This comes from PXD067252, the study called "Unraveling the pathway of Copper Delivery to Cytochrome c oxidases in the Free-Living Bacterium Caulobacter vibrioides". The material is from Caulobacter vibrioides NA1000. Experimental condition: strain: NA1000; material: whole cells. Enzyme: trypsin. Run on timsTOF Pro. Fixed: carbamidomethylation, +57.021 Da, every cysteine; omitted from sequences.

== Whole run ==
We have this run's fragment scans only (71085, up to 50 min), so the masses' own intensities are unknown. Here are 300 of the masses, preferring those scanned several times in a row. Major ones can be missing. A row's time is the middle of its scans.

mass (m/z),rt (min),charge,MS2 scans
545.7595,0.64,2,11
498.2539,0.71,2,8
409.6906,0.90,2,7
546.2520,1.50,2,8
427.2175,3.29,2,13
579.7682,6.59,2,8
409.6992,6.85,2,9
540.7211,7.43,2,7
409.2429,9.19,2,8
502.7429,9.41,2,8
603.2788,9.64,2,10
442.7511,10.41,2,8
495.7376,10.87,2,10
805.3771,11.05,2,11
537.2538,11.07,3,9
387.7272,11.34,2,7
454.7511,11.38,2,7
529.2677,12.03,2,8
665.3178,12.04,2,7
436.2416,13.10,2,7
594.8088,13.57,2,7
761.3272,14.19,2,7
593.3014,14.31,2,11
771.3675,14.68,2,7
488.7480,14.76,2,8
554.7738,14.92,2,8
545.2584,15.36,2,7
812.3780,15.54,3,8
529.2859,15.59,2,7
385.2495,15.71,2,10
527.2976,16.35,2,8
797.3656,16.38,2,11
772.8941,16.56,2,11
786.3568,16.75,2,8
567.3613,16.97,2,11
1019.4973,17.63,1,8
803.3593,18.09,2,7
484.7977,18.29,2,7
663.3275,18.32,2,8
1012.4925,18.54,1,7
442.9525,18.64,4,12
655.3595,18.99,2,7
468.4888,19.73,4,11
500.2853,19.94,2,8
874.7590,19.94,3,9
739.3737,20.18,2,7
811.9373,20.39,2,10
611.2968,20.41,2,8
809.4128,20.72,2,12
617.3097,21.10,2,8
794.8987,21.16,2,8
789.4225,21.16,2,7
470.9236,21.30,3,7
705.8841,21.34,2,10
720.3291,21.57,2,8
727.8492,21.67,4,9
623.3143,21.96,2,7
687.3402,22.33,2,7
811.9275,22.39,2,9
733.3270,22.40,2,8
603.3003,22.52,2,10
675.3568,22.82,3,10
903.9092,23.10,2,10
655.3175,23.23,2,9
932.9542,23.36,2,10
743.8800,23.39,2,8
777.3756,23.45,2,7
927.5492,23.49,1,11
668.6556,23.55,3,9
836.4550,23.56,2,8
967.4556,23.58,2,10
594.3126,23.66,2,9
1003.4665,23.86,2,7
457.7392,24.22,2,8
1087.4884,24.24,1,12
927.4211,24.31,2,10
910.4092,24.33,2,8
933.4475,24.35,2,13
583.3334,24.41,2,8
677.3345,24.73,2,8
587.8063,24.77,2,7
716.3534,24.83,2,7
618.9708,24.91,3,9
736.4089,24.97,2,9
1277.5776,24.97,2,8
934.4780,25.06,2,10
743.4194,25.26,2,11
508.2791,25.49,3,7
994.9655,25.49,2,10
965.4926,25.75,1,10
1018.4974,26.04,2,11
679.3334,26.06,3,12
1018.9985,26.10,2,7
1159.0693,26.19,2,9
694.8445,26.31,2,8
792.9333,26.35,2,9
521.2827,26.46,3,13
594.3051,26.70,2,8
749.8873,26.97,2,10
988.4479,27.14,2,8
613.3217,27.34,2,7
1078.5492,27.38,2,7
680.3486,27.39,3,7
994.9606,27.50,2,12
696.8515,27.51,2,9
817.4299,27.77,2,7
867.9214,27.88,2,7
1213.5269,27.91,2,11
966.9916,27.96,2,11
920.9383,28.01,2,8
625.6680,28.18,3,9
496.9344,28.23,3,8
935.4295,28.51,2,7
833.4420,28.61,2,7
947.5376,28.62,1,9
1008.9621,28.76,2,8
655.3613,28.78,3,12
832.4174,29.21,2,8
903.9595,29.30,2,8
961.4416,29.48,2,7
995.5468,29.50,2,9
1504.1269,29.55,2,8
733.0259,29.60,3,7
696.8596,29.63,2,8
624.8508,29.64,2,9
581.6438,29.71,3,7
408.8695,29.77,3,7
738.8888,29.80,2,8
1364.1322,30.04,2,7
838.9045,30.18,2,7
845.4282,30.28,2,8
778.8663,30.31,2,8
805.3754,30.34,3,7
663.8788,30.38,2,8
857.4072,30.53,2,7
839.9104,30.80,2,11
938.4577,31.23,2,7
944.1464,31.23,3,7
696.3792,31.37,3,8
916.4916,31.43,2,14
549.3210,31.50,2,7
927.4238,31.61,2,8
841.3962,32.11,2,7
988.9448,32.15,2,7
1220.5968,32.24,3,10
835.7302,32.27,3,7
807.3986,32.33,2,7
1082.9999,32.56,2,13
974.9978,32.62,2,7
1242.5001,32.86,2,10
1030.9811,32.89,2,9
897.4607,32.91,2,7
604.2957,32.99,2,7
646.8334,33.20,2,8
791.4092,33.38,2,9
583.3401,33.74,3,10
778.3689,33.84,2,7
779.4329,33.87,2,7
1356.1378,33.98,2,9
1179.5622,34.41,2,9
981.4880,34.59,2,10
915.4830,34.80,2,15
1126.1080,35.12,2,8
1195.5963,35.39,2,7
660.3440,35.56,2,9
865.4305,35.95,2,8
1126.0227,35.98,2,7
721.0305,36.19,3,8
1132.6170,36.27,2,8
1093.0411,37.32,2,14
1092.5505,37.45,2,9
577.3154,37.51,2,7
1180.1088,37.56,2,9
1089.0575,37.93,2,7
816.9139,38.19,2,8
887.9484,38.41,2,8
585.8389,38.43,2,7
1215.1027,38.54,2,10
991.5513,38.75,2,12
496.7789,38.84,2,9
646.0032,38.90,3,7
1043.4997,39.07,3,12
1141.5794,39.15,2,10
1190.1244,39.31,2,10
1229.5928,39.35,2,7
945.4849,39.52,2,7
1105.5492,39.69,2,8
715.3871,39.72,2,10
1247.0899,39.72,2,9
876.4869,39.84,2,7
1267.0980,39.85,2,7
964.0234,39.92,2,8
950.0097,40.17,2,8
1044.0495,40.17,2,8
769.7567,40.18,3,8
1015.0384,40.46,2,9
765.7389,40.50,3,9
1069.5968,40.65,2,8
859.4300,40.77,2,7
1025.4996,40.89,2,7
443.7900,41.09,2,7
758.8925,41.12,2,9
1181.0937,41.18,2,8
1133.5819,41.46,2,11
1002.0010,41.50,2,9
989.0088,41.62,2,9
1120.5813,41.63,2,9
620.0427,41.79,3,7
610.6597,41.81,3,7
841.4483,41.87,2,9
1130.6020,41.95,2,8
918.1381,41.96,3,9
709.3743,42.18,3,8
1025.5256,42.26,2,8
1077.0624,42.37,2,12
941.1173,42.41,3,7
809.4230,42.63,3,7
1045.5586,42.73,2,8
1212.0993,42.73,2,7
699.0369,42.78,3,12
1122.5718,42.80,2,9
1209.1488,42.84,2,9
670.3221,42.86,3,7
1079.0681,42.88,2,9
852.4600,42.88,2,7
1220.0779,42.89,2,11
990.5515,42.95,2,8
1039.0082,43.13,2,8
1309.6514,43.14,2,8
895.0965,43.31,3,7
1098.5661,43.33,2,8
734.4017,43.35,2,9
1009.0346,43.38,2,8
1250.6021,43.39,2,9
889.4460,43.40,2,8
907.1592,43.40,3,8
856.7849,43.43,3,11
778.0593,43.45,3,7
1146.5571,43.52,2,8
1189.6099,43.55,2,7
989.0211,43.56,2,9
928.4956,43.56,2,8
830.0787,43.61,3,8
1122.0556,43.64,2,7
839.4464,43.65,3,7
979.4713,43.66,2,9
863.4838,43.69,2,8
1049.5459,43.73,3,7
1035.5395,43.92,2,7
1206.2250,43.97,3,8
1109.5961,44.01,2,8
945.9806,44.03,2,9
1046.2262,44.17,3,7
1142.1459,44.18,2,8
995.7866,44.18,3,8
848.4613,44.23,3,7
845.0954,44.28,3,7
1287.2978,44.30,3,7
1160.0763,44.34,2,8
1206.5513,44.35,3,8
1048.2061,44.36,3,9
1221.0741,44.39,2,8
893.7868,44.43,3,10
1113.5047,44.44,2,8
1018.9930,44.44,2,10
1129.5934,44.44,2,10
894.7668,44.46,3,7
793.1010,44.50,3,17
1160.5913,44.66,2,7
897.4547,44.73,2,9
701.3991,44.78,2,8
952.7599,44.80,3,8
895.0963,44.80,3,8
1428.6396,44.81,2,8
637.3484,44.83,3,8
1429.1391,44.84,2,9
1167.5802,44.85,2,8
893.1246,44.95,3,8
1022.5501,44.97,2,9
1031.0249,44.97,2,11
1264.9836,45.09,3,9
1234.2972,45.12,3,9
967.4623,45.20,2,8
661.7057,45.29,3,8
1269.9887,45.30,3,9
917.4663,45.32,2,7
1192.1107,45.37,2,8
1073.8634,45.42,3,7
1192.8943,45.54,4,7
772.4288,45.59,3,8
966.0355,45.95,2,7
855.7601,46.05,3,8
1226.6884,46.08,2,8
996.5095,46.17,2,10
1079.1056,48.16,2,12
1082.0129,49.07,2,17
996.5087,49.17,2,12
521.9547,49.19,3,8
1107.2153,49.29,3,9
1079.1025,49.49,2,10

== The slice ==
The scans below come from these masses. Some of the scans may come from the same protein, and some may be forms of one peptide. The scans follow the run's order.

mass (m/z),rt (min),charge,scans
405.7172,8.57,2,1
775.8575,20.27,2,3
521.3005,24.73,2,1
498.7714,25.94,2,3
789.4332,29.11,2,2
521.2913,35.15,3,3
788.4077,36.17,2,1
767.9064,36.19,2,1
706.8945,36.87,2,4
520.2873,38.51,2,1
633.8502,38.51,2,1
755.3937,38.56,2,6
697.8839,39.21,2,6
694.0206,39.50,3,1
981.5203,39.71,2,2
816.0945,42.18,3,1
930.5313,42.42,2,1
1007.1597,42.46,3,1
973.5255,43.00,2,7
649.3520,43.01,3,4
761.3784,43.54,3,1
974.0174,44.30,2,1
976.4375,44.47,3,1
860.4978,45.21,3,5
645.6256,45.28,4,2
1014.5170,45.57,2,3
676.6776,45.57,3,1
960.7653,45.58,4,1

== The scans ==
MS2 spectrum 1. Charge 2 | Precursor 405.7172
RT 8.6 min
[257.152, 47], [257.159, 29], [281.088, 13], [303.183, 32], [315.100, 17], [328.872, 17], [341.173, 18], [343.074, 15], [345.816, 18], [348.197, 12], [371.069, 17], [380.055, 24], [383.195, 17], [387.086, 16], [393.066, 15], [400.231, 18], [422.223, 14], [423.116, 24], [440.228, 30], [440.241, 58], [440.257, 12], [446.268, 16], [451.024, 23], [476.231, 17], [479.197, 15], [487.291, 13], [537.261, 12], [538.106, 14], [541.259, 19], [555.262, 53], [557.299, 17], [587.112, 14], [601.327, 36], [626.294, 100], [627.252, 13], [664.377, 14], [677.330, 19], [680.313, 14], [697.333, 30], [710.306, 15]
Peptide candidates: {"LAAN(deam)HGAR": "highly likely"}
From: N-succinylarginine dihydrolase 1 (astB1, Q9AAL4)
What each peak is: y3 = 303.183, y4 = 440.241, y5 = 555.262, y6 = 626.294, y7 = 697.333, y4-H2O = 422.223, y7-NH3 = 680.313

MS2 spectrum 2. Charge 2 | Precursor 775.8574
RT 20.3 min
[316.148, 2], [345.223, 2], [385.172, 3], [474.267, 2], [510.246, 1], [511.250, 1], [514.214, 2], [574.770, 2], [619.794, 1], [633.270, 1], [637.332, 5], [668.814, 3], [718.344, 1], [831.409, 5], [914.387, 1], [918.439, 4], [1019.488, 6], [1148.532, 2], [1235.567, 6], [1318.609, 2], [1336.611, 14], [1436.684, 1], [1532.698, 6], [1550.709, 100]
Peptide candidates: {"DVTSETSGHYEAVR": "almost certain"}
From: Peptide methionine sulfoxide reductase MsrA 2 (msrA2, Q9A9E9)
What each peak is: y3 = 345.223, y4 = 474.267, y5 = 637.332, y7 = 831.409, y8 = 918.439, y9 = 1019.488, y9(2+) = 510.246, y10 = 1148.532, y10(2+) = 574.770, y11 = 1235.567, y12 = 1336.611, y12(2+) = 668.814, y13(2+) = 718.344, b3 = 316.148, b6 = 633.270, b9 = 914.387, y12-H2O = 1318.609, b4-H2O = 385.172, b5-H2O = 514.214, p = 1550.709

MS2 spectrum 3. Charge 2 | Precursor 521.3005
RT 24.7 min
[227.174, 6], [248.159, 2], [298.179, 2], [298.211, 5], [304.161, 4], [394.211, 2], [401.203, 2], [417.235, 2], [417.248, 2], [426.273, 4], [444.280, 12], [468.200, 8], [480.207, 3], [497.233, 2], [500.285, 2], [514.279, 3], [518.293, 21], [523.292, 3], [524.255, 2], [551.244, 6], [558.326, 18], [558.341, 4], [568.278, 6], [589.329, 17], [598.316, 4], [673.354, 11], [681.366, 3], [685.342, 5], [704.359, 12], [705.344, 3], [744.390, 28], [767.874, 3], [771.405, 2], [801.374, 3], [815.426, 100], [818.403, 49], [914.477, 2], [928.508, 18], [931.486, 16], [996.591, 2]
Peptide candidates: {"ILAADNPVTK": "almost certain"}
From: N-succinylarginine dihydrolase 1 (astB1, Q9AAL4)
What each peak is: y2 = 248.159, y4 = 444.280, y5 = 558.326, y6 = 673.354, y7 = 744.390, y8 = 815.426, y9 = 928.508, b2 = 227.174, b3 = 298.211, b6 = 598.316, y4-H2O = 426.273

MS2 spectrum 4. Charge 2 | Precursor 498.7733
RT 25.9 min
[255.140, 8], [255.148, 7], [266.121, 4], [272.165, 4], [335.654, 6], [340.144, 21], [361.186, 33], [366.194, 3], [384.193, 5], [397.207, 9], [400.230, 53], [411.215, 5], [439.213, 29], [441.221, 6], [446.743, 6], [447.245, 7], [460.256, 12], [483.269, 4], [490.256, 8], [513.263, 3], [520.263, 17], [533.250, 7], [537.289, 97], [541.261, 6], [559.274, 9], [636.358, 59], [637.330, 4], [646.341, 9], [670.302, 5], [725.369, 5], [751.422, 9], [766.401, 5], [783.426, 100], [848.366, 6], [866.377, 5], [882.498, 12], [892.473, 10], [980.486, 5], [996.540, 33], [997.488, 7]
Peptide candidates: {"NVFVHGAPR": "almost certain"}
From: N-succinylarginine dihydrolase 1 (astB1, Q9AAL4)
What each peak is: y4 = 400.230, y5 = 537.289, y6 = 636.358, y7 = 783.426, y8 = 882.498, b3 = 361.186, b4 = 460.256, b7 = 725.369, y2-NH3 = 255.148, y5-NH3 = 520.263, y7-NH3 = 766.401, p-NH3(2+) = 490.256, p = 996.540, internal FVHG = 441.221, internal VFVH = 483.269

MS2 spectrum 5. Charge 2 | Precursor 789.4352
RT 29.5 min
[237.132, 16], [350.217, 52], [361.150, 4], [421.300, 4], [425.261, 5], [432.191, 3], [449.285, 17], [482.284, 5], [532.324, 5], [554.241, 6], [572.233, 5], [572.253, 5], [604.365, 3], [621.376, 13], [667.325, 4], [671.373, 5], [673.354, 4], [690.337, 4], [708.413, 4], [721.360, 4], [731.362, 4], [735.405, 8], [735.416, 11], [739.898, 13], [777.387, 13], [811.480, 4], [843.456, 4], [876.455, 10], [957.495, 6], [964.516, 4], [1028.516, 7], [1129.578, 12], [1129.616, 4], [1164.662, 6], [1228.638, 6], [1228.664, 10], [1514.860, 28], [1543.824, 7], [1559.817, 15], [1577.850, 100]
Peptide candidates: {"VHLVTANLGTM(ox)LHR": "almost certain"}
From: N-succinylarginine dihydrolase 1 (astB1, Q9AAL4)
What each peak is: y3 = 425.261, y5 = 673.354, y7 = 843.456, y8 = 957.495, y9 = 1028.516, y10 = 1129.578, y11 = 1228.638, y12(2+) = 671.373, y13(2+) = 739.898, b2 = 237.132, b3 = 350.217, b4 = 449.285, b6 = 621.376, b7 = 735.416, b5-H2O = 532.324, p = 1577.850

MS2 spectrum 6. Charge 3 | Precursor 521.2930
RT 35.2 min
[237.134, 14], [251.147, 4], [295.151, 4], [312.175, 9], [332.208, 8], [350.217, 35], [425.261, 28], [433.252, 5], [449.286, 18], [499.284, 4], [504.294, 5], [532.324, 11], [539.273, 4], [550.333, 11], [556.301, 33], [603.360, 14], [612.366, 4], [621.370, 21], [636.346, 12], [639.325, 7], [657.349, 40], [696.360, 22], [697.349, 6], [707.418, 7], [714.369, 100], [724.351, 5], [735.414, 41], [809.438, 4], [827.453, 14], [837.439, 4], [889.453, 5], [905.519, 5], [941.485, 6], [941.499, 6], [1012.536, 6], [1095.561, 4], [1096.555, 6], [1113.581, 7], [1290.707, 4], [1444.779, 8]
Compared with scan 5, the neutral mass is about 16.00 Da lighter. The peaks in common include that scan's b2, b3, b4, b6, b7 and y3. Moved by the same mass: that scan's y5 to 657.349, y7 to 827.453, y8 to 941.499, y9 to 1012.536, y10 to 1113.581.
Peptide candidates: {"VHLVTANLGTMLHR": "almost certain"}
From: N-succinylarginine dihydrolase 1 (astB1, Q9AAL4)
What each peak is: y2 = 312.175, y3 = 425.261, y4 = 556.301, y5 = 657.349, y6 = 714.369, y7 = 827.453, y8 = 941.499, y9 = 1012.536, y10 = 1113.581, b2 = 237.134, b3 = 350.217, b4 = 449.286, b5 = 550.333, b6 = 621.370, b7 = 735.414, b9 = 905.519, y2-NH3 = 295.151, y4-NH3 = 539.273, y6-H2O = 696.360, y6-NH3 = 697.349, y7-H2O = 809.438, y10-H2O = 1095.561, y10-NH3 = 1096.555, y13-H2O = 1444.779, b3-H2O = 332.208, b5-H2O = 532.324, b6-H2O = 603.360, a7 = 707.418

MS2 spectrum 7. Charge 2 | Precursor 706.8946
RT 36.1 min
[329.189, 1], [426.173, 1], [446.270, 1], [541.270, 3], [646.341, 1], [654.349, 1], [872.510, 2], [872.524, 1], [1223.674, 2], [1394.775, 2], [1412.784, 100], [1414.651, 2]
Peptide candidates: {"ATRPDLLAELSAR": "highly likely"}
From: N-succinylarginine dihydrolase 1 (astB1, Q9AAL4)
What each peak is: y4 = 446.270, y6 = 646.341, y8 = 872.524, b3 = 329.189, b5 = 541.270, b6 = 654.349, y11-NH3 = 1223.674

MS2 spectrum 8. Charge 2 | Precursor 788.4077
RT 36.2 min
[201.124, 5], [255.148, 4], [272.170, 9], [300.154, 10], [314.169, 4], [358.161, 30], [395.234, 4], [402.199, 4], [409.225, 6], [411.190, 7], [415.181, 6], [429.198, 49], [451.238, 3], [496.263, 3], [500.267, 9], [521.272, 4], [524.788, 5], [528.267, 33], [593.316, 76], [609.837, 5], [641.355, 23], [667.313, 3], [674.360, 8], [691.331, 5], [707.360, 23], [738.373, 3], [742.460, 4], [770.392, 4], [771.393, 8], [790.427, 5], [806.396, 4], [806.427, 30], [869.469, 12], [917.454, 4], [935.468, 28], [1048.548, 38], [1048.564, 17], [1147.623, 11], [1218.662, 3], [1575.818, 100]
Peptide candidates: {"DLEAVLEVNPSHPR": "almost certain"}
From: protein O-GlcNAc transferase (CCNA_03834, A0A0H3CG57)
What each peak is: y2 = 272.170, y3 = 409.225, y4 = 496.263, y5 = 593.316, y6 = 707.360, y7 = 806.427, y8 = 935.468, y9 = 1048.548, y9(2+) = 524.788, y10 = 1147.623, y11 = 1218.662, y11(2+) = 609.837, y12(2+) = 674.360, b3 = 358.161, b4 = 429.198, b5 = 528.267, b6 = 641.355, b7 = 770.392, b8 = 869.469, y2-NH3 = 255.148, y8-H2O = 917.454, b4-H2O = 411.190, a2 = 201.124, p = 1575.818, internal EAV = 300.154, internal LEA = 314.169

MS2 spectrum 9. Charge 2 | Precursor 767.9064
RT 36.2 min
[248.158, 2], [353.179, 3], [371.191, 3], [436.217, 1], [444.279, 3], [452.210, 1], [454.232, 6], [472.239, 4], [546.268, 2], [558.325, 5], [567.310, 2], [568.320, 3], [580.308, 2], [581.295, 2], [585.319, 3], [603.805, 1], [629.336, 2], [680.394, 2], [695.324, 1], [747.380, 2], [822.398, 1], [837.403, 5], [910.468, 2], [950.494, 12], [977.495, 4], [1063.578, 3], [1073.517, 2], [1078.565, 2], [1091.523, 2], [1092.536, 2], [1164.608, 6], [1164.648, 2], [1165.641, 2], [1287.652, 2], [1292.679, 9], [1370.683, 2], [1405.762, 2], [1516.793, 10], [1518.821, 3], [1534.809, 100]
Relative to scan 3, the neutral mass is about 493.21 Da heavier. Recurring here: that scan's y2, y4 and y5. Shifted by that mass: that scan's b6 to 1091.523 (b10 here).
Peptide candidates: {"EIQTILAADNPVTK and a sodium ion in place of a proton (+21.982 Da), position not fixed by the fragments": "highly likely"}
From: N-succinylarginine dihydrolase 1 (astB1, Q9AAL4)
What each peak is: y2 = 248.158, y4 = 444.279, y5 = 558.325, y6 = 695.324, y8 = 837.403, y9 = 950.494, y10 = 1063.578, y11 = 1164.608, y12 = 1292.679, y13 = 1405.762, b3 = 371.191, b4 = 472.239, b5 = 585.319, b9 = 977.495, b10 = 1091.523, b12 = 1287.652, b3-H2O = 353.179, b4-H2O = 454.232, b5-H2O = 567.310, b6-H2O = 680.394, b10-H2O = 1073.517, b13-H2O = 1370.683, p = 1534.809

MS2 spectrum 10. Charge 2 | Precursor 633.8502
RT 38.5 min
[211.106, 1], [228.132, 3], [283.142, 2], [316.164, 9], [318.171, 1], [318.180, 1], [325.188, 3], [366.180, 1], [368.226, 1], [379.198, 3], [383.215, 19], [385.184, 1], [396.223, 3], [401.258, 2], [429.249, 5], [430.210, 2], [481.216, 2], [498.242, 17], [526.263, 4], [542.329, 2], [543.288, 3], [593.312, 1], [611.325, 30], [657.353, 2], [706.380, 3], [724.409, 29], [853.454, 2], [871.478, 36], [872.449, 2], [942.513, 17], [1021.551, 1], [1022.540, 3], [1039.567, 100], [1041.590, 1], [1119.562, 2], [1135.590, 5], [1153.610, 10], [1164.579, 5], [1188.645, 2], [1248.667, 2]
Peptide candidates: {"INPAFLLDHAR": "almost certain"}
From: N-succinylarginine dihydrolase 1 (astB1, Q9AAL4)
What each peak is: y3 = 383.215, y4 = 498.242, y5 = 611.325, y6 = 724.409, y7 = 871.478, y8 = 942.513, y9 = 1039.567, y10 = 1153.610, b2 = 228.132, b3 = 325.188, b4 = 396.223, b5 = 543.288, b9 = 1021.551, y4-NH3 = 481.216, y5-H2O = 593.312, y9-NH3 = 1022.540, y10-H2O = 1135.590, b2-NH3 = 211.106, b4-NH3 = 379.198, b5-NH3 = 526.263, a4 = 368.226, internal NPA = 283.142, internal PAF = 316.164, internal LDH = 366.180, internal PAFL = 429.249, internal NPAF = 430.210, internal PAFLL = 542.329

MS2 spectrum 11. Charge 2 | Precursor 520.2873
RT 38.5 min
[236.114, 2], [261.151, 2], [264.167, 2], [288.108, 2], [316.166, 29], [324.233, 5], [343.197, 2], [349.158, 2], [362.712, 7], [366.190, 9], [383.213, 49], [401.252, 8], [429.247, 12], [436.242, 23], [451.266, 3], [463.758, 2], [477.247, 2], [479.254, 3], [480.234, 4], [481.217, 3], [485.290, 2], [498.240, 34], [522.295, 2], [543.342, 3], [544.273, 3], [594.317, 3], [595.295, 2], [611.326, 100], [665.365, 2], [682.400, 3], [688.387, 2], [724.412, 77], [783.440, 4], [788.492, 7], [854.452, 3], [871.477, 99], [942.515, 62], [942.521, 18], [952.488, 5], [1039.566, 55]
Against scan 10, the neutral mass is about 227.13 Da lighter. Recurring here: scan 10's y3, y4, y5, y6, y7 and y8. Shifted by that mass: that scan's b5 to 316.166 (b3 here).
Peptide candidates: {"PAFLLDHAR": "almost certain"}
From: N-succinylarginine dihydrolase 1 (astB1, Q9AAL4)
What each peak is: y3 = 383.213, y4 = 498.240, y5 = 611.326, y6 = 724.412, y6(2+) = 362.712, y7 = 871.477, y7(2+) = 436.242, y8 = 942.515, b3 = 316.166, b4 = 429.247, y3-NH3 = 366.190, y4-H2O = 480.234, y4-NH3 = 481.217, y7-NH3 = 854.452, a4 = 401.252, p = 1039.566

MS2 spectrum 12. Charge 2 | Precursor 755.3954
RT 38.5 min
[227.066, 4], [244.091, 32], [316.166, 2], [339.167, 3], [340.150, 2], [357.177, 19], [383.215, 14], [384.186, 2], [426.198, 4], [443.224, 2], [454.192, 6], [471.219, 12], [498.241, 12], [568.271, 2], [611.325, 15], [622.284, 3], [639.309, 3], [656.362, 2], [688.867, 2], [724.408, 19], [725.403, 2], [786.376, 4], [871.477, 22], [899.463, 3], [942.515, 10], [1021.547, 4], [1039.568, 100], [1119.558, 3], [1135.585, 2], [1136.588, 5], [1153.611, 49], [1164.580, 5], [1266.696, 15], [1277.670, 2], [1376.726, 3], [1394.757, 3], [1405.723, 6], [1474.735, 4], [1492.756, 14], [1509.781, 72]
Relative to scan 10, this peptide measures about 243.09 Da heavier. Recurring here: that scan's y3, y4, y5, y6, y7, y8, y9 and y10. Moved by the same mass: that scan's b2 to 471.219 (b4 here), b3 to 568.271 (b5 here), b4 to 639.309 (b6 here), b5 to 786.376 (b7 here).
Peptide candidates: {"DQINPAFLLDHAR": "almost certain"}
From: N-succinylarginine dihydrolase 1 (astB1, Q9AAL4)
What each peak is: y3 = 383.215, y4 = 498.241, y5 = 611.325, y6 = 724.408, y7 = 871.477, y8 = 942.515, y9 = 1039.568, y10 = 1153.611, y11 = 1266.696, y12 = 1394.757, b2 = 244.091, b3 = 357.177, b4 = 471.219, b5 = 568.271, b6 = 639.309, b7 = 786.376, b8 = 899.463, y9-H2O = 1021.547, y10-NH3 = 1136.588, b2-NH3 = 227.066, b3-H2O = 339.167, b3-NH3 = 340.150, b4-NH3 = 454.192, b6-NH3 = 622.284, a4 = 443.224, p = 1509.781, internal PAF = 316.166

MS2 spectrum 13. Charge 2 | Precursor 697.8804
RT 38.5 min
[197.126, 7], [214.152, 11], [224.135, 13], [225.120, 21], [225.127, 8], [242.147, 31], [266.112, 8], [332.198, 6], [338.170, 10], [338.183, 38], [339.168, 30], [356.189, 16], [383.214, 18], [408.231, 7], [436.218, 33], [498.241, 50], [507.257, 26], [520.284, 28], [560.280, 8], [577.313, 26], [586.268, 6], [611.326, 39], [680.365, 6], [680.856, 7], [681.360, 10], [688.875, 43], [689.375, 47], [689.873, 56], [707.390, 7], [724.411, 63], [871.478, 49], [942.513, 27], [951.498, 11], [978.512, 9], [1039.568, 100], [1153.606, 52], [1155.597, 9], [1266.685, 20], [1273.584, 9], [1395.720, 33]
Against scan 12, the neutral mass is about 115.03 Da lighter. Recurring here: that scan's y4, y5, y6, y7, y8, y9, y10 and y11. Moved by the same mass: that scan's b3 to 242.147 (b2 here), b4 to 356.189 (b3 here).
Peptide candidates: {"QINPAFLLDHAR": "almost certain"}
From: N-succinylarginine dihydrolase 1 (astB1, Q9AAL4)
What each peak is: y3 = 383.214, y4 = 498.241, y5 = 611.326, y6 = 724.411, y7 = 871.478, y8 = 942.513, y9 = 1039.568, y9(2+) = 520.284, y10 = 1153.606, y10(2+) = 577.313, y11 = 1266.685, b2 = 242.147, b3 = 356.189, y6-NH3 = 707.390, b2-H2O = 224.135, b2-NH3 = 225.120, b3-H2O = 338.183, b3-NH3 = 339.168, b4-NH3 = 436.218, b5-NH3 = 507.257, a2 = 214.152, p-H2O(2+) = 688.875, p-NH3(2+) = 689.375, internal AFL = 332.198, p-NH3(2+) isotope = 689.873

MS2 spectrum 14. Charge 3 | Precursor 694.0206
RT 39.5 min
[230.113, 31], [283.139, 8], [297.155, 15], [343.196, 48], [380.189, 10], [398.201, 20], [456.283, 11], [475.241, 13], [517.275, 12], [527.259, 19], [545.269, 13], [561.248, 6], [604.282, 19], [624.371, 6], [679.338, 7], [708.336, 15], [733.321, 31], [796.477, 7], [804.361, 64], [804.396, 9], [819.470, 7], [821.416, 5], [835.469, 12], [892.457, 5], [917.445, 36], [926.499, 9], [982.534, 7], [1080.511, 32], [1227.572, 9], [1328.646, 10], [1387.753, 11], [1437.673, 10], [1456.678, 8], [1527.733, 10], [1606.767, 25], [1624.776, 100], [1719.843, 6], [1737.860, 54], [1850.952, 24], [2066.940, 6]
Peptide candidates: {"TQILPAQTFYLAEEYHR": "almost certain"}
From: Peptide methionine sulfoxide reductase MsrA 2 (msrA2, Q9A9E9)
What each peak is: y3 = 475.241, y4 = 604.282, y5 = 733.321, y6 = 804.361, y7 = 917.445, y8 = 1080.511, y9 = 1227.572, y10 = 1328.646, y11 = 1456.678, y12 = 1527.733, y13 = 1624.776, y14 = 1737.860, y15 = 1850.952, b2 = 230.113, b3 = 343.196, b4 = 456.283, b6 = 624.371, y13-H2O = 1606.767, y14-H2O = 1719.843, b8-H2O = 835.469, b9-H2O = 982.534, internal PAQ = 297.155, internal PAQT = 398.201, internal PAQTF = 545.269, internal PAQTFY = 708.336

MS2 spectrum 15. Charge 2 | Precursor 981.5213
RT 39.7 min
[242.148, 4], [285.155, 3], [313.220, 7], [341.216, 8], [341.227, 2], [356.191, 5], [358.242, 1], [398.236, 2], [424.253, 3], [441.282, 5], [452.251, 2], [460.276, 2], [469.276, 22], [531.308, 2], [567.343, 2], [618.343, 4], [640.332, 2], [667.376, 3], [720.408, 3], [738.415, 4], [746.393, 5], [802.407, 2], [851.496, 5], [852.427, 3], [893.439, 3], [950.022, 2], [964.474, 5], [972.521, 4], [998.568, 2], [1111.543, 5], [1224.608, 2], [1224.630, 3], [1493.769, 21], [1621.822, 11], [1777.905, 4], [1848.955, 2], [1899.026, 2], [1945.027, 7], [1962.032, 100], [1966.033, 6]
Peptide candidates: {"LAGVQPTALFAM(ox)QSAEAIK": "almost certain"}
From: N-succinylarginine dihydrolase 1 (astB1, Q9AAL4)
What each peak is: y4 = 460.276, y5 = 531.308, y6 = 618.343, y7 = 746.393, y8 = 893.439, y9 = 964.474, y10 = 1111.543, y11 = 1224.630, y14 = 1493.769, y15 = 1621.822, y17 = 1777.905, y18 = 1848.955, b3 = 242.148, b4 = 341.216, b5 = 469.276, b7 = 667.376, b8 = 738.415, b9 = 851.496, b10 = 998.568, y3-H2O = 313.220, y15-H2O(2+) = 802.407, y16-NH3(2+) = 852.427, b5-NH3 = 452.251, b8-H2O = 720.408, a5 = 441.282, p-H2O(2+) = 972.521, p = 1962.032, internal GVQ = 285.155, internal AGVQ = 356.191

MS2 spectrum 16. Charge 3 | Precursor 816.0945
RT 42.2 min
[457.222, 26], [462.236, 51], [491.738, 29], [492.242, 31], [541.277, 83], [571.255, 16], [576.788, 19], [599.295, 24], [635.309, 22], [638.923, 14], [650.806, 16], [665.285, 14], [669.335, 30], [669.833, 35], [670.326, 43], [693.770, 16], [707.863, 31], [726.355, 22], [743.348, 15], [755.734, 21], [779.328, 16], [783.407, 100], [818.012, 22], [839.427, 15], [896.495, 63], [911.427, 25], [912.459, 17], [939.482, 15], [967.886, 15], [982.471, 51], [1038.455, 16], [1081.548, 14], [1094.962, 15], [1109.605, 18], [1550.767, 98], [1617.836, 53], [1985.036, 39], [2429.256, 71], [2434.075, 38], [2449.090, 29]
Peptide candidates: {"AGAFHNDVVAVANANVLLAHPQAF": "highly likely"}
From: N-succinylarginine dihydrolase 1 (astB1, Q9AAL4)
What each peak is: y4 = 462.236, y5 = 599.295, y6 = 670.326, y7 = 783.407, y8 = 896.495, y10 = 1109.605, b9 = 911.427, b10 = 982.471, b10(2+) = 491.738, b11 = 1081.548, b11(2+) = 541.277, b12(2+) = 576.788, b14(2+) = 669.335, b15(2+) = 726.355, b16 = 1550.767, b20 = 1985.036, b10(2+) isotope = 492.242, b14(2+) isotope = 669.833

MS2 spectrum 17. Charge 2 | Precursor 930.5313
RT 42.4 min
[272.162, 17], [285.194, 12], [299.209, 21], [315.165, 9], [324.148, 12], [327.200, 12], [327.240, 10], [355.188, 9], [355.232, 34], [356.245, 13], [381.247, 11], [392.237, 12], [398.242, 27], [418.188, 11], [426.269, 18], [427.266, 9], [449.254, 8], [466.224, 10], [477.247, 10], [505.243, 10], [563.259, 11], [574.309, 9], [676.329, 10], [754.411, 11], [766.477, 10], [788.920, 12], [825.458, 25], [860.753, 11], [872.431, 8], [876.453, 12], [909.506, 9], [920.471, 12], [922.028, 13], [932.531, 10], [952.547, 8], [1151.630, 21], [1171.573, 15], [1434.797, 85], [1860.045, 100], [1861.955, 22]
Peptide candidates: {"LVAAAPSVEAWHLLGVAR": "highly likely"}
From: protein O-GlcNAc transferase (CCNA_03834, A0A0H3CG57)
What each peak is: y10 = 1151.630, y13 = 1434.797, y15(2+) = 788.920, b4 = 355.232, b5 = 426.269, b10 = 909.506, a4 = 327.240, p-NH3(2+) = 922.028, p = 1860.045

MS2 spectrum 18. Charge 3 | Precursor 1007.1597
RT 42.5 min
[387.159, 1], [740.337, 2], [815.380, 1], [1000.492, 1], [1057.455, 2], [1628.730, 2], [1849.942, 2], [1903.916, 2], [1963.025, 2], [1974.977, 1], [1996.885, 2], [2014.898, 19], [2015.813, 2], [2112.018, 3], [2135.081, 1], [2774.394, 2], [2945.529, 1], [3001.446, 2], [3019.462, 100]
Peptide candidates: {"VFSGEAFAVHAPLPFAAHLGDEGAANHMR": "about even"}
From: N-succinylarginine dihydrolase 1 (astB1, Q9AAL4), if the peptide is right
What each peak is: y10 = 1057.455, y18 = 1903.916, y19 = 1974.977, y20 = 2112.018, b18 = 1849.942, b19 = 1963.025, b21 = 2135.081, p = 3019.462

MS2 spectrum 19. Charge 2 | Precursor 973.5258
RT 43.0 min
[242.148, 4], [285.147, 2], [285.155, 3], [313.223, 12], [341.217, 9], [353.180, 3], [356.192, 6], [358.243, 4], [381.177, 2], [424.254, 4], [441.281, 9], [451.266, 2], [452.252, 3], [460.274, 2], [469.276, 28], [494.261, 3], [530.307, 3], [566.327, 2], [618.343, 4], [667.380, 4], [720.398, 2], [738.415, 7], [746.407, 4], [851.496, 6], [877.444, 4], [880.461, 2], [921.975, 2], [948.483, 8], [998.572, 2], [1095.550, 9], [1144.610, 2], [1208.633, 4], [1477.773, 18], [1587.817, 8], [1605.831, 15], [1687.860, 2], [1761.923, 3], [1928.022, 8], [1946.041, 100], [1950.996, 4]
Relative to scan 15, the neutral mass is about 15.99 Da lighter. Recurring here: that scan's b5, b7, b8, b9, b10, y4, y6 and y7. Moved by the same mass: that scan's y8 to 877.444, y9 to 948.483, y10 to 1095.550, y11 to 1208.633, y14 to 1477.773.
Peptide candidates: {"LAGVQPTALFAMQSAEAIK": "almost certain"}
From: N-succinylarginine dihydrolase 1 (astB1, Q9AAL4)
What each peak is: y4 = 460.274, y6 = 618.343, y7 = 746.407, y8 = 877.444, y9 = 948.483, y10 = 1095.550, y11 = 1208.633, y14 = 1477.773, y15 = 1605.831, y17 = 1761.923, b3 = 242.148, b4 = 341.217, b5 = 469.276, b6 = 566.327, b7 = 667.380, b8 = 738.415, b9 = 851.496, b10 = 998.572, y3-H2O = 313.223, y15-H2O = 1587.817, y16-NH3 = 1687.860, b5-H2O = 451.266, b5-NH3 = 452.252, b8-H2O = 720.398, a5 = 441.281, p = 1946.041, internal GVQ = 285.155, internal AGVQ = 356.192

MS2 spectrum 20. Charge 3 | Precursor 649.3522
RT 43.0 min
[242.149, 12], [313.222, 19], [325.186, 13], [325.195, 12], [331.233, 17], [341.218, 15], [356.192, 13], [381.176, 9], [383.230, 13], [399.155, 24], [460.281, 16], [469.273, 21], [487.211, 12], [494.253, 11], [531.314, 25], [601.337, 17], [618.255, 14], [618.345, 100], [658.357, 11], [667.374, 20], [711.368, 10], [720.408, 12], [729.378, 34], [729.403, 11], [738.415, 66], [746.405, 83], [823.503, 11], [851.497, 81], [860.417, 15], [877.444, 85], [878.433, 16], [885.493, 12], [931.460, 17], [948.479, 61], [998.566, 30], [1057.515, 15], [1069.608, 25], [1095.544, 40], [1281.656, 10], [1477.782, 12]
Same neutral mass as scan 19, at another charge and at about the same time. Shared peaks include that scan's b10, y4, y6, y7, y8, y9, y10 and y14.
Peptide candidates: {"LAGVQPTALFAMQSAEAIK": "almost certain"}
From: N-succinylarginine dihydrolase 1 (astB1, Q9AAL4)
What each peak is: y3 = 331.233, y4 = 460.281, y5 = 531.314, y6 = 618.345, y7 = 746.405, y8 = 877.444, y9 = 948.479, y10 = 1095.544, y14 = 1477.782, b3 = 242.149, b4 = 341.218, b5 = 469.273, b7 = 667.374, b8 = 738.415, b9 = 851.497, b10 = 998.566, b11 = 1069.608, y3-H2O = 313.222, y7-NH3 = 729.378, y8-NH3 = 860.417, y9-NH3 = 931.460, b8-H2O = 720.408, a9 = 823.503, internal VQP = 325.186, internal AGVQ = 356.192, internal PTAL = 383.230, internal PTALFA = 601.337

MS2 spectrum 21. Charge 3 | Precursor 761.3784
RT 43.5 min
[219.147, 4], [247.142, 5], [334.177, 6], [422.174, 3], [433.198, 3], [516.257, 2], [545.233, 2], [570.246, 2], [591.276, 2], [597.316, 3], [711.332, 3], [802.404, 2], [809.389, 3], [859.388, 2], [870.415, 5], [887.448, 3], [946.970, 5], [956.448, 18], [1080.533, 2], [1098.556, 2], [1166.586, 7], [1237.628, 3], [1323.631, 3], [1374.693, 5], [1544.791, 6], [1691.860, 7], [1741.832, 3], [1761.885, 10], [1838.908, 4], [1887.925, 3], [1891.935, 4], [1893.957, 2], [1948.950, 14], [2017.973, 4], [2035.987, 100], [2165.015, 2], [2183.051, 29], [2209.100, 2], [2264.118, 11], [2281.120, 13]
Peptide candidates: {"VFSGEAFAVHAPLPFAAHLGDE": "almost certain"}
From: N-succinylarginine dihydrolase 1 (astB1, Q9AAL4)
What each peak is: y4 = 433.198, y5 = 570.246, y8 = 859.388, y9 = 956.448, y11 = 1166.586, y12 = 1237.628, y13 = 1374.693, y15 = 1544.791, y16 = 1691.860, y18 = 1891.935, y19 = 1948.950, y20 = 2035.987, y21 = 2183.051, b2 = 247.142, b3 = 334.177, b6 = 591.276, b8 = 809.389, y20-H2O = 2017.973, y21-H2O = 2165.015, b11-H2O = 1098.556, a2 = 219.147

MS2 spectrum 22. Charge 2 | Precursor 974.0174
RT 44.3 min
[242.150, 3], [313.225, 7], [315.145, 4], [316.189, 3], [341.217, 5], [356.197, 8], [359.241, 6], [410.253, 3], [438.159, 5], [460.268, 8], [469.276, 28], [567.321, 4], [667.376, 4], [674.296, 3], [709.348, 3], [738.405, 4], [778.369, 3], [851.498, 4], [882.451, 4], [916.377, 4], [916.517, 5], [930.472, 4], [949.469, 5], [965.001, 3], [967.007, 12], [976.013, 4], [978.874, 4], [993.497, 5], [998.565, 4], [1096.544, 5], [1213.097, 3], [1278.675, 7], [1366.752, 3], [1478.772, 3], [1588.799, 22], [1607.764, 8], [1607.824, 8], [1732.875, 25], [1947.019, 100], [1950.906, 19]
Peptide candidates: {"LAGVQPTALFAMQ(deam)SAEAIK": "about even"}
From: N-succinylarginine dihydrolase 1 (astB1, Q9AAL4), if the peptide is right
What each peak is: y4 = 460.268, y9 = 949.469, y10 = 1096.544, y14 = 1478.772, b3 = 242.150, b4 = 341.217, b5 = 469.276, b7 = 667.376, b8 = 738.405, b9 = 851.498, b10 = 998.565, y3-H2O = 313.225, y15-H2O = 1588.799, p-H2O(2+) = 965.001, p = 1947.019

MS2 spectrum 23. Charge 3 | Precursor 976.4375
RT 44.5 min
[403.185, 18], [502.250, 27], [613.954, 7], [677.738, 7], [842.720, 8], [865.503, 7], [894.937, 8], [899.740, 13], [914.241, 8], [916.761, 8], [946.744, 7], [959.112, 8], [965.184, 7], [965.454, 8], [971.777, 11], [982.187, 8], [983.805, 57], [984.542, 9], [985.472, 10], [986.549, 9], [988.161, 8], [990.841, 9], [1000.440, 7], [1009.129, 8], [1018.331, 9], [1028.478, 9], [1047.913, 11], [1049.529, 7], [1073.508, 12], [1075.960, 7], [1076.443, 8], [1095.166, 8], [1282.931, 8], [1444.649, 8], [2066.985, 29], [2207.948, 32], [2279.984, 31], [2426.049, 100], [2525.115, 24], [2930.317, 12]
Peptide candidates: {"TETAVFAGGCFWCMEHDMQGVPGVLK": "about even"}
From: Peptide methionine sulfoxide reductase MsrA 2 (msrA2, Q9A9E9), if the peptide is right
What each peak is: y18(2+) = 1075.960, y19 = 2207.948, y21 = 2426.049, y22 = 2525.115, y24(3+) = 899.740, b4 = 403.185, b5 = 502.250

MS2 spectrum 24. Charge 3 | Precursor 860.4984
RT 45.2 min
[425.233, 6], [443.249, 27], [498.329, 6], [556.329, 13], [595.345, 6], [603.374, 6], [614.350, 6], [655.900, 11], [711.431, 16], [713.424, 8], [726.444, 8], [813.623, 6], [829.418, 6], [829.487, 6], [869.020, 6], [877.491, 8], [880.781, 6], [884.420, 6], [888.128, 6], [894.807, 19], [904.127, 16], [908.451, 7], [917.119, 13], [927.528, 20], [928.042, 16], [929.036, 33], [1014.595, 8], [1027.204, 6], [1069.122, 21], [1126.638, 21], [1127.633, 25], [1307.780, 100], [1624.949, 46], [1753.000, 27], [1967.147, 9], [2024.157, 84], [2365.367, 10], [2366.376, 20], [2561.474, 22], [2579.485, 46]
Peptide candidates: {"TLLDLGLTQGFLPPPPRPAAHVLR": "highly likely"}
From: N-succinylarginine dihydrolase 1 (astB1, Q9AAL4)
What each peak is: y12 = 1307.780, y15 = 1624.949, y16 = 1753.000, y17(2+) = 927.528, y18 = 1967.147, y19 = 2024.157, y20(2+) = 1069.122, y21(2+) = 1126.638, y22 = 2365.367, b4 = 443.249, b5 = 556.329, b7 = 726.444, b4-H2O = 425.233, b6-H2O = 595.345, p = 2579.485, y22 isotope = 2366.376

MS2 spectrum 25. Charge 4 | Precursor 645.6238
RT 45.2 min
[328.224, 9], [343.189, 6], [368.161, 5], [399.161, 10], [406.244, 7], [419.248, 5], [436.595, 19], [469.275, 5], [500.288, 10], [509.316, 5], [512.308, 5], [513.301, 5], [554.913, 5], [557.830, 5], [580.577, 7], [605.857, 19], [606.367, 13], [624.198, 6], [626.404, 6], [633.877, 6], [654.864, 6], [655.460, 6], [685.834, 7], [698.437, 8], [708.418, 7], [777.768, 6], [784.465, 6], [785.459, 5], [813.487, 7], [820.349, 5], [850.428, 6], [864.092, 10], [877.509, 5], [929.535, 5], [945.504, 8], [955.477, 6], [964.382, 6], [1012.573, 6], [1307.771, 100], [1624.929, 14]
Peptide candidates: {"TLLDLGLTQGFLPPPPRPAAHVLR": "about even"}
From: N-succinylarginine dihydrolase 1 (astB1, Q9AAL4), if the peptide is right
What each peak is: y11(2+) = 605.857, y12 = 1307.771, y12(3+) = 436.595, y14(2+) = 784.465, b3 = 328.224, b10 = 1012.573

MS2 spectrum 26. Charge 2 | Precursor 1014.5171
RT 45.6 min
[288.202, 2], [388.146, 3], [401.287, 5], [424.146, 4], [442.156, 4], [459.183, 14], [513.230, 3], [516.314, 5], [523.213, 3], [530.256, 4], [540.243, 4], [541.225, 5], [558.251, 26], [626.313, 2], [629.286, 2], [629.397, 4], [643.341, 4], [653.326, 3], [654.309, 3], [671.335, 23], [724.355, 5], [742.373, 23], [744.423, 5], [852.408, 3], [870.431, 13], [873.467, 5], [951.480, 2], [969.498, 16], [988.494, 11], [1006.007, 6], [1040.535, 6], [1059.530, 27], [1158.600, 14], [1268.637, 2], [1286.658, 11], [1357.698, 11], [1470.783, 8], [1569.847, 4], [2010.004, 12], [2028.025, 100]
Peptide candidates: {"GSDQAVLAQVADEDLDLLR": "almost certain"}
From: N-succinylarginine dihydrolase 1 (astB1, Q9AAL4)
What each peak is: y2 = 288.202, y3 = 401.287, y4 = 516.314, y5 = 629.397, y6 = 744.423, y7 = 873.467, y8 = 988.494, y9 = 1059.530, y10 = 1158.600, y11 = 1286.658, y12 = 1357.698, y13 = 1470.783, y14 = 1569.847, b4 = 388.146, b5 = 459.183, b6 = 558.251, b7 = 671.335, b8 = 742.373, b9 = 870.431, b10 = 969.498, b11 = 1040.535, y11-H2O = 1268.637, b5-NH3 = 442.156, b6-H2O = 540.243, b6-NH3 = 541.225, b7-H2O = 653.326, b7-NH3 = 654.309, b8-H2O = 724.355, b10-H2O = 951.480, a6 = 530.256, a7 = 643.341, p-NH3(2+) = 1006.007, p = 2028.025

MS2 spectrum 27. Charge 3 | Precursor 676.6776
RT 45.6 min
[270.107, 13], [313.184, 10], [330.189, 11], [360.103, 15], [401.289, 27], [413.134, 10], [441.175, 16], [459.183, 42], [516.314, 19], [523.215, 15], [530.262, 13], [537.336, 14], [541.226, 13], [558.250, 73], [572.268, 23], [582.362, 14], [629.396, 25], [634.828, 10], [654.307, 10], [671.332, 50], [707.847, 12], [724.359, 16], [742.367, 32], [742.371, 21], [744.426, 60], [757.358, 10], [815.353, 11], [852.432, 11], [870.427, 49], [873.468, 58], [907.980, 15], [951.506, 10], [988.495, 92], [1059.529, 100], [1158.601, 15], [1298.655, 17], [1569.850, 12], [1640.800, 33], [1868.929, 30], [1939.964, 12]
The same neutral mass as scan 26, at another charge and at about the same time. Shared peaks include that scan's y4, y5, y6, y7, y8, y9, y10 and y14.
Peptide candidates: {"GSDQAVLAQVADEDLDLLR": "almost certain"}
From: N-succinylarginine dihydrolase 1 (astB1, Q9AAL4)
What each peak is: y3 = 401.289, y4 = 516.314, y5 = 629.396, y6 = 744.426, y7 = 873.468, y8 = 988.495, y9 = 1059.529, y9(2+) = 530.262, y10 = 1158.601, y14 = 1569.850, b5 = 459.183, b6 = 558.250, b7 = 671.332, b8 = 742.371, b9 = 870.427, y11-H2O(2+) = 634.828, b5-H2O = 441.175, b6-NH3 = 541.226, b7-NH3 = 654.307, b8-H2O = 724.359, b9-H2O = 852.432, internal LAQ = 313.184, internal DED = 360.103

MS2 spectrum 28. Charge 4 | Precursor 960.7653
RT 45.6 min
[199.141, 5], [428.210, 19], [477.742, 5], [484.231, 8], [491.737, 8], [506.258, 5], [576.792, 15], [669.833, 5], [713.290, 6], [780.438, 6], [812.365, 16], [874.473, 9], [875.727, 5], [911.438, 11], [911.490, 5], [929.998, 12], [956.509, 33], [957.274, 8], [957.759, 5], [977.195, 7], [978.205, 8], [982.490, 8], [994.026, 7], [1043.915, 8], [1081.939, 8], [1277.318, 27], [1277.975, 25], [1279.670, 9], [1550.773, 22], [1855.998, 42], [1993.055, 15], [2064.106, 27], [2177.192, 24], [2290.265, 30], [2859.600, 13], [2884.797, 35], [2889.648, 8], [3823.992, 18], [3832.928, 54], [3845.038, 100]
Relative to scan 16, this peptide measures about 1393.77 Da heavier. Shared peaks include scan 16's b9, b10, b10(2+), b12(2+) and b16. Moved by the same mass: that scan's y4 to 1855.998 (y17 here), y5 to 1993.055 (y18 here), y6 to 2064.106 (y19 here), y7 to 2177.192 (y20 here), y8 to 2290.265 (y21 here).
Peptide candidates: {"AGAFHNDVVAVANANVLLAHPQAFATRPDLLAELSAR": "highly likely"}
From: N-succinylarginine dihydrolase 1 (astB1, Q9AAL4)
What each peak is: y14(2+) = 780.438, y17 = 1855.998, y18 = 1993.055, y19 = 2064.106, y20 = 2177.192, y21 = 2290.265, y28(3+) = 977.195, b5 = 484.231, b7 = 713.290, b8 = 812.365, b9 = 911.438, b10 = 982.490, b10(2+) = 491.737, b12(2+) = 576.792, b16 = 1550.773, p-NH3(4+) = 956.509

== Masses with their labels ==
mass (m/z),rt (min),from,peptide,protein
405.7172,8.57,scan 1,LAAN(deam)HGAR,astB1
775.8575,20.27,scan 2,DVTSETSGHYEAVR,msrA2
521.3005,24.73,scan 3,ILAADNPVTK,astB1
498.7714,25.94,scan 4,NVFVHGAPR,astB1
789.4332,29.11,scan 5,VHLVTANLGTM(ox)LHR,astB1
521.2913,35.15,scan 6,VHLVTANLGTMLHR,astB1
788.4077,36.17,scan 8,DLEAVLEVNPSHPR,protein O-GlcNAc transferase (A0A0H3CG57)
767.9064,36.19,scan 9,"EIQTILAADNPVTK, carrying a sodium ion in place of a proton (+21.982 Da) at an undetermined site",astB1
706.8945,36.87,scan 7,ATRPDLLAELSAR,astB1
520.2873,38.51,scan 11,PAFLLDHAR,astB1
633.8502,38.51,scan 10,INPAFLLDHAR,astB1
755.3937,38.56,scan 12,DQINPAFLLDHAR,astB1
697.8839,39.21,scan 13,QINPAFLLDHAR,astB1
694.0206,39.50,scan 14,TQILPAQTFYLAEEYHR,msrA2
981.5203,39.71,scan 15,LAGVQPTALFAM(ox)QSAEAIK,astB1
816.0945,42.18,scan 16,AGAFHNDVVAVANANVLLAHPQAF,astB1
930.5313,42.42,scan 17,LVAAAPSVEAWHLLGVAR,protein O-GlcNAc transferase (A0A0H3CG57)
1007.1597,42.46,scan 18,VFSGEAFAVHAPLPFAAHLGDEGAANHMR (uncertain),"astB1, if the peptide is right"
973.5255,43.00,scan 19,LAGVQPTALFAMQSAEAIK,astB1
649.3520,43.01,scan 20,LAGVQPTALFAMQSAEAIK,astB1
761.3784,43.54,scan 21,VFSGEAFAVHAPLPFAAHLGDE,astB1
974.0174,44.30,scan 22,LAGVQPTALFAMQ(deam)SAEAIK (only a guess),"astB1, if the peptide is right"
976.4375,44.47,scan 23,TETAVFAGGCFWCMEHDMQGVPGVLK (uncertain),"msrA2, if the peptide is right"
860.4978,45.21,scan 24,TLLDLGLTQGFLPPPPRPAAHVLR,astB1
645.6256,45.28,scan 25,TLLDLGLTQGFLPPPPRPAAHVLR (uncertain),"astB1, if the peptide is right"
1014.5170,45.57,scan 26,GSDQAVLAQVADEDLDLLR,astB1
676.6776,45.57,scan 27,GSDQAVLAQVADEDLDLLR,astB1
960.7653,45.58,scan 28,AGAFHNDVVAVANANVLLAHPQAFATRPDLLAELSAR,astB1

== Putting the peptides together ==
- Scans 1, 3, 4, 5, 6, 7, 9, 10, 11, 12, 13, 15, 16, 19, 20, 21, 24, 26, 27 and 28: 16 peptides of N-succinylarginine dihydrolase 1 (astB1, Q9AAL4). These scans cover residues 50-73, 79-97, 124-137, 151-172, 180-187, 190-198, 217-272, 324-337 and 368-380 of its 426 residues. Scans 18, 22 and 25 may belong here too.
- Scans 2 and 14: 2 peptides of Peptide methionine sulfoxide reductase MsrA 2 (msrA2, Q9A9E9). These scans cover residues 69-82 and 151-167 of its 196 residues. Scan 23 may belong here too.
- Scans 8 and 17: 2 peptides of protein O-GlcNAc transferase (CCNA_03834, A0A0H3CG57). These scans cover residues 26-43 and 157-170 of its 596 residues.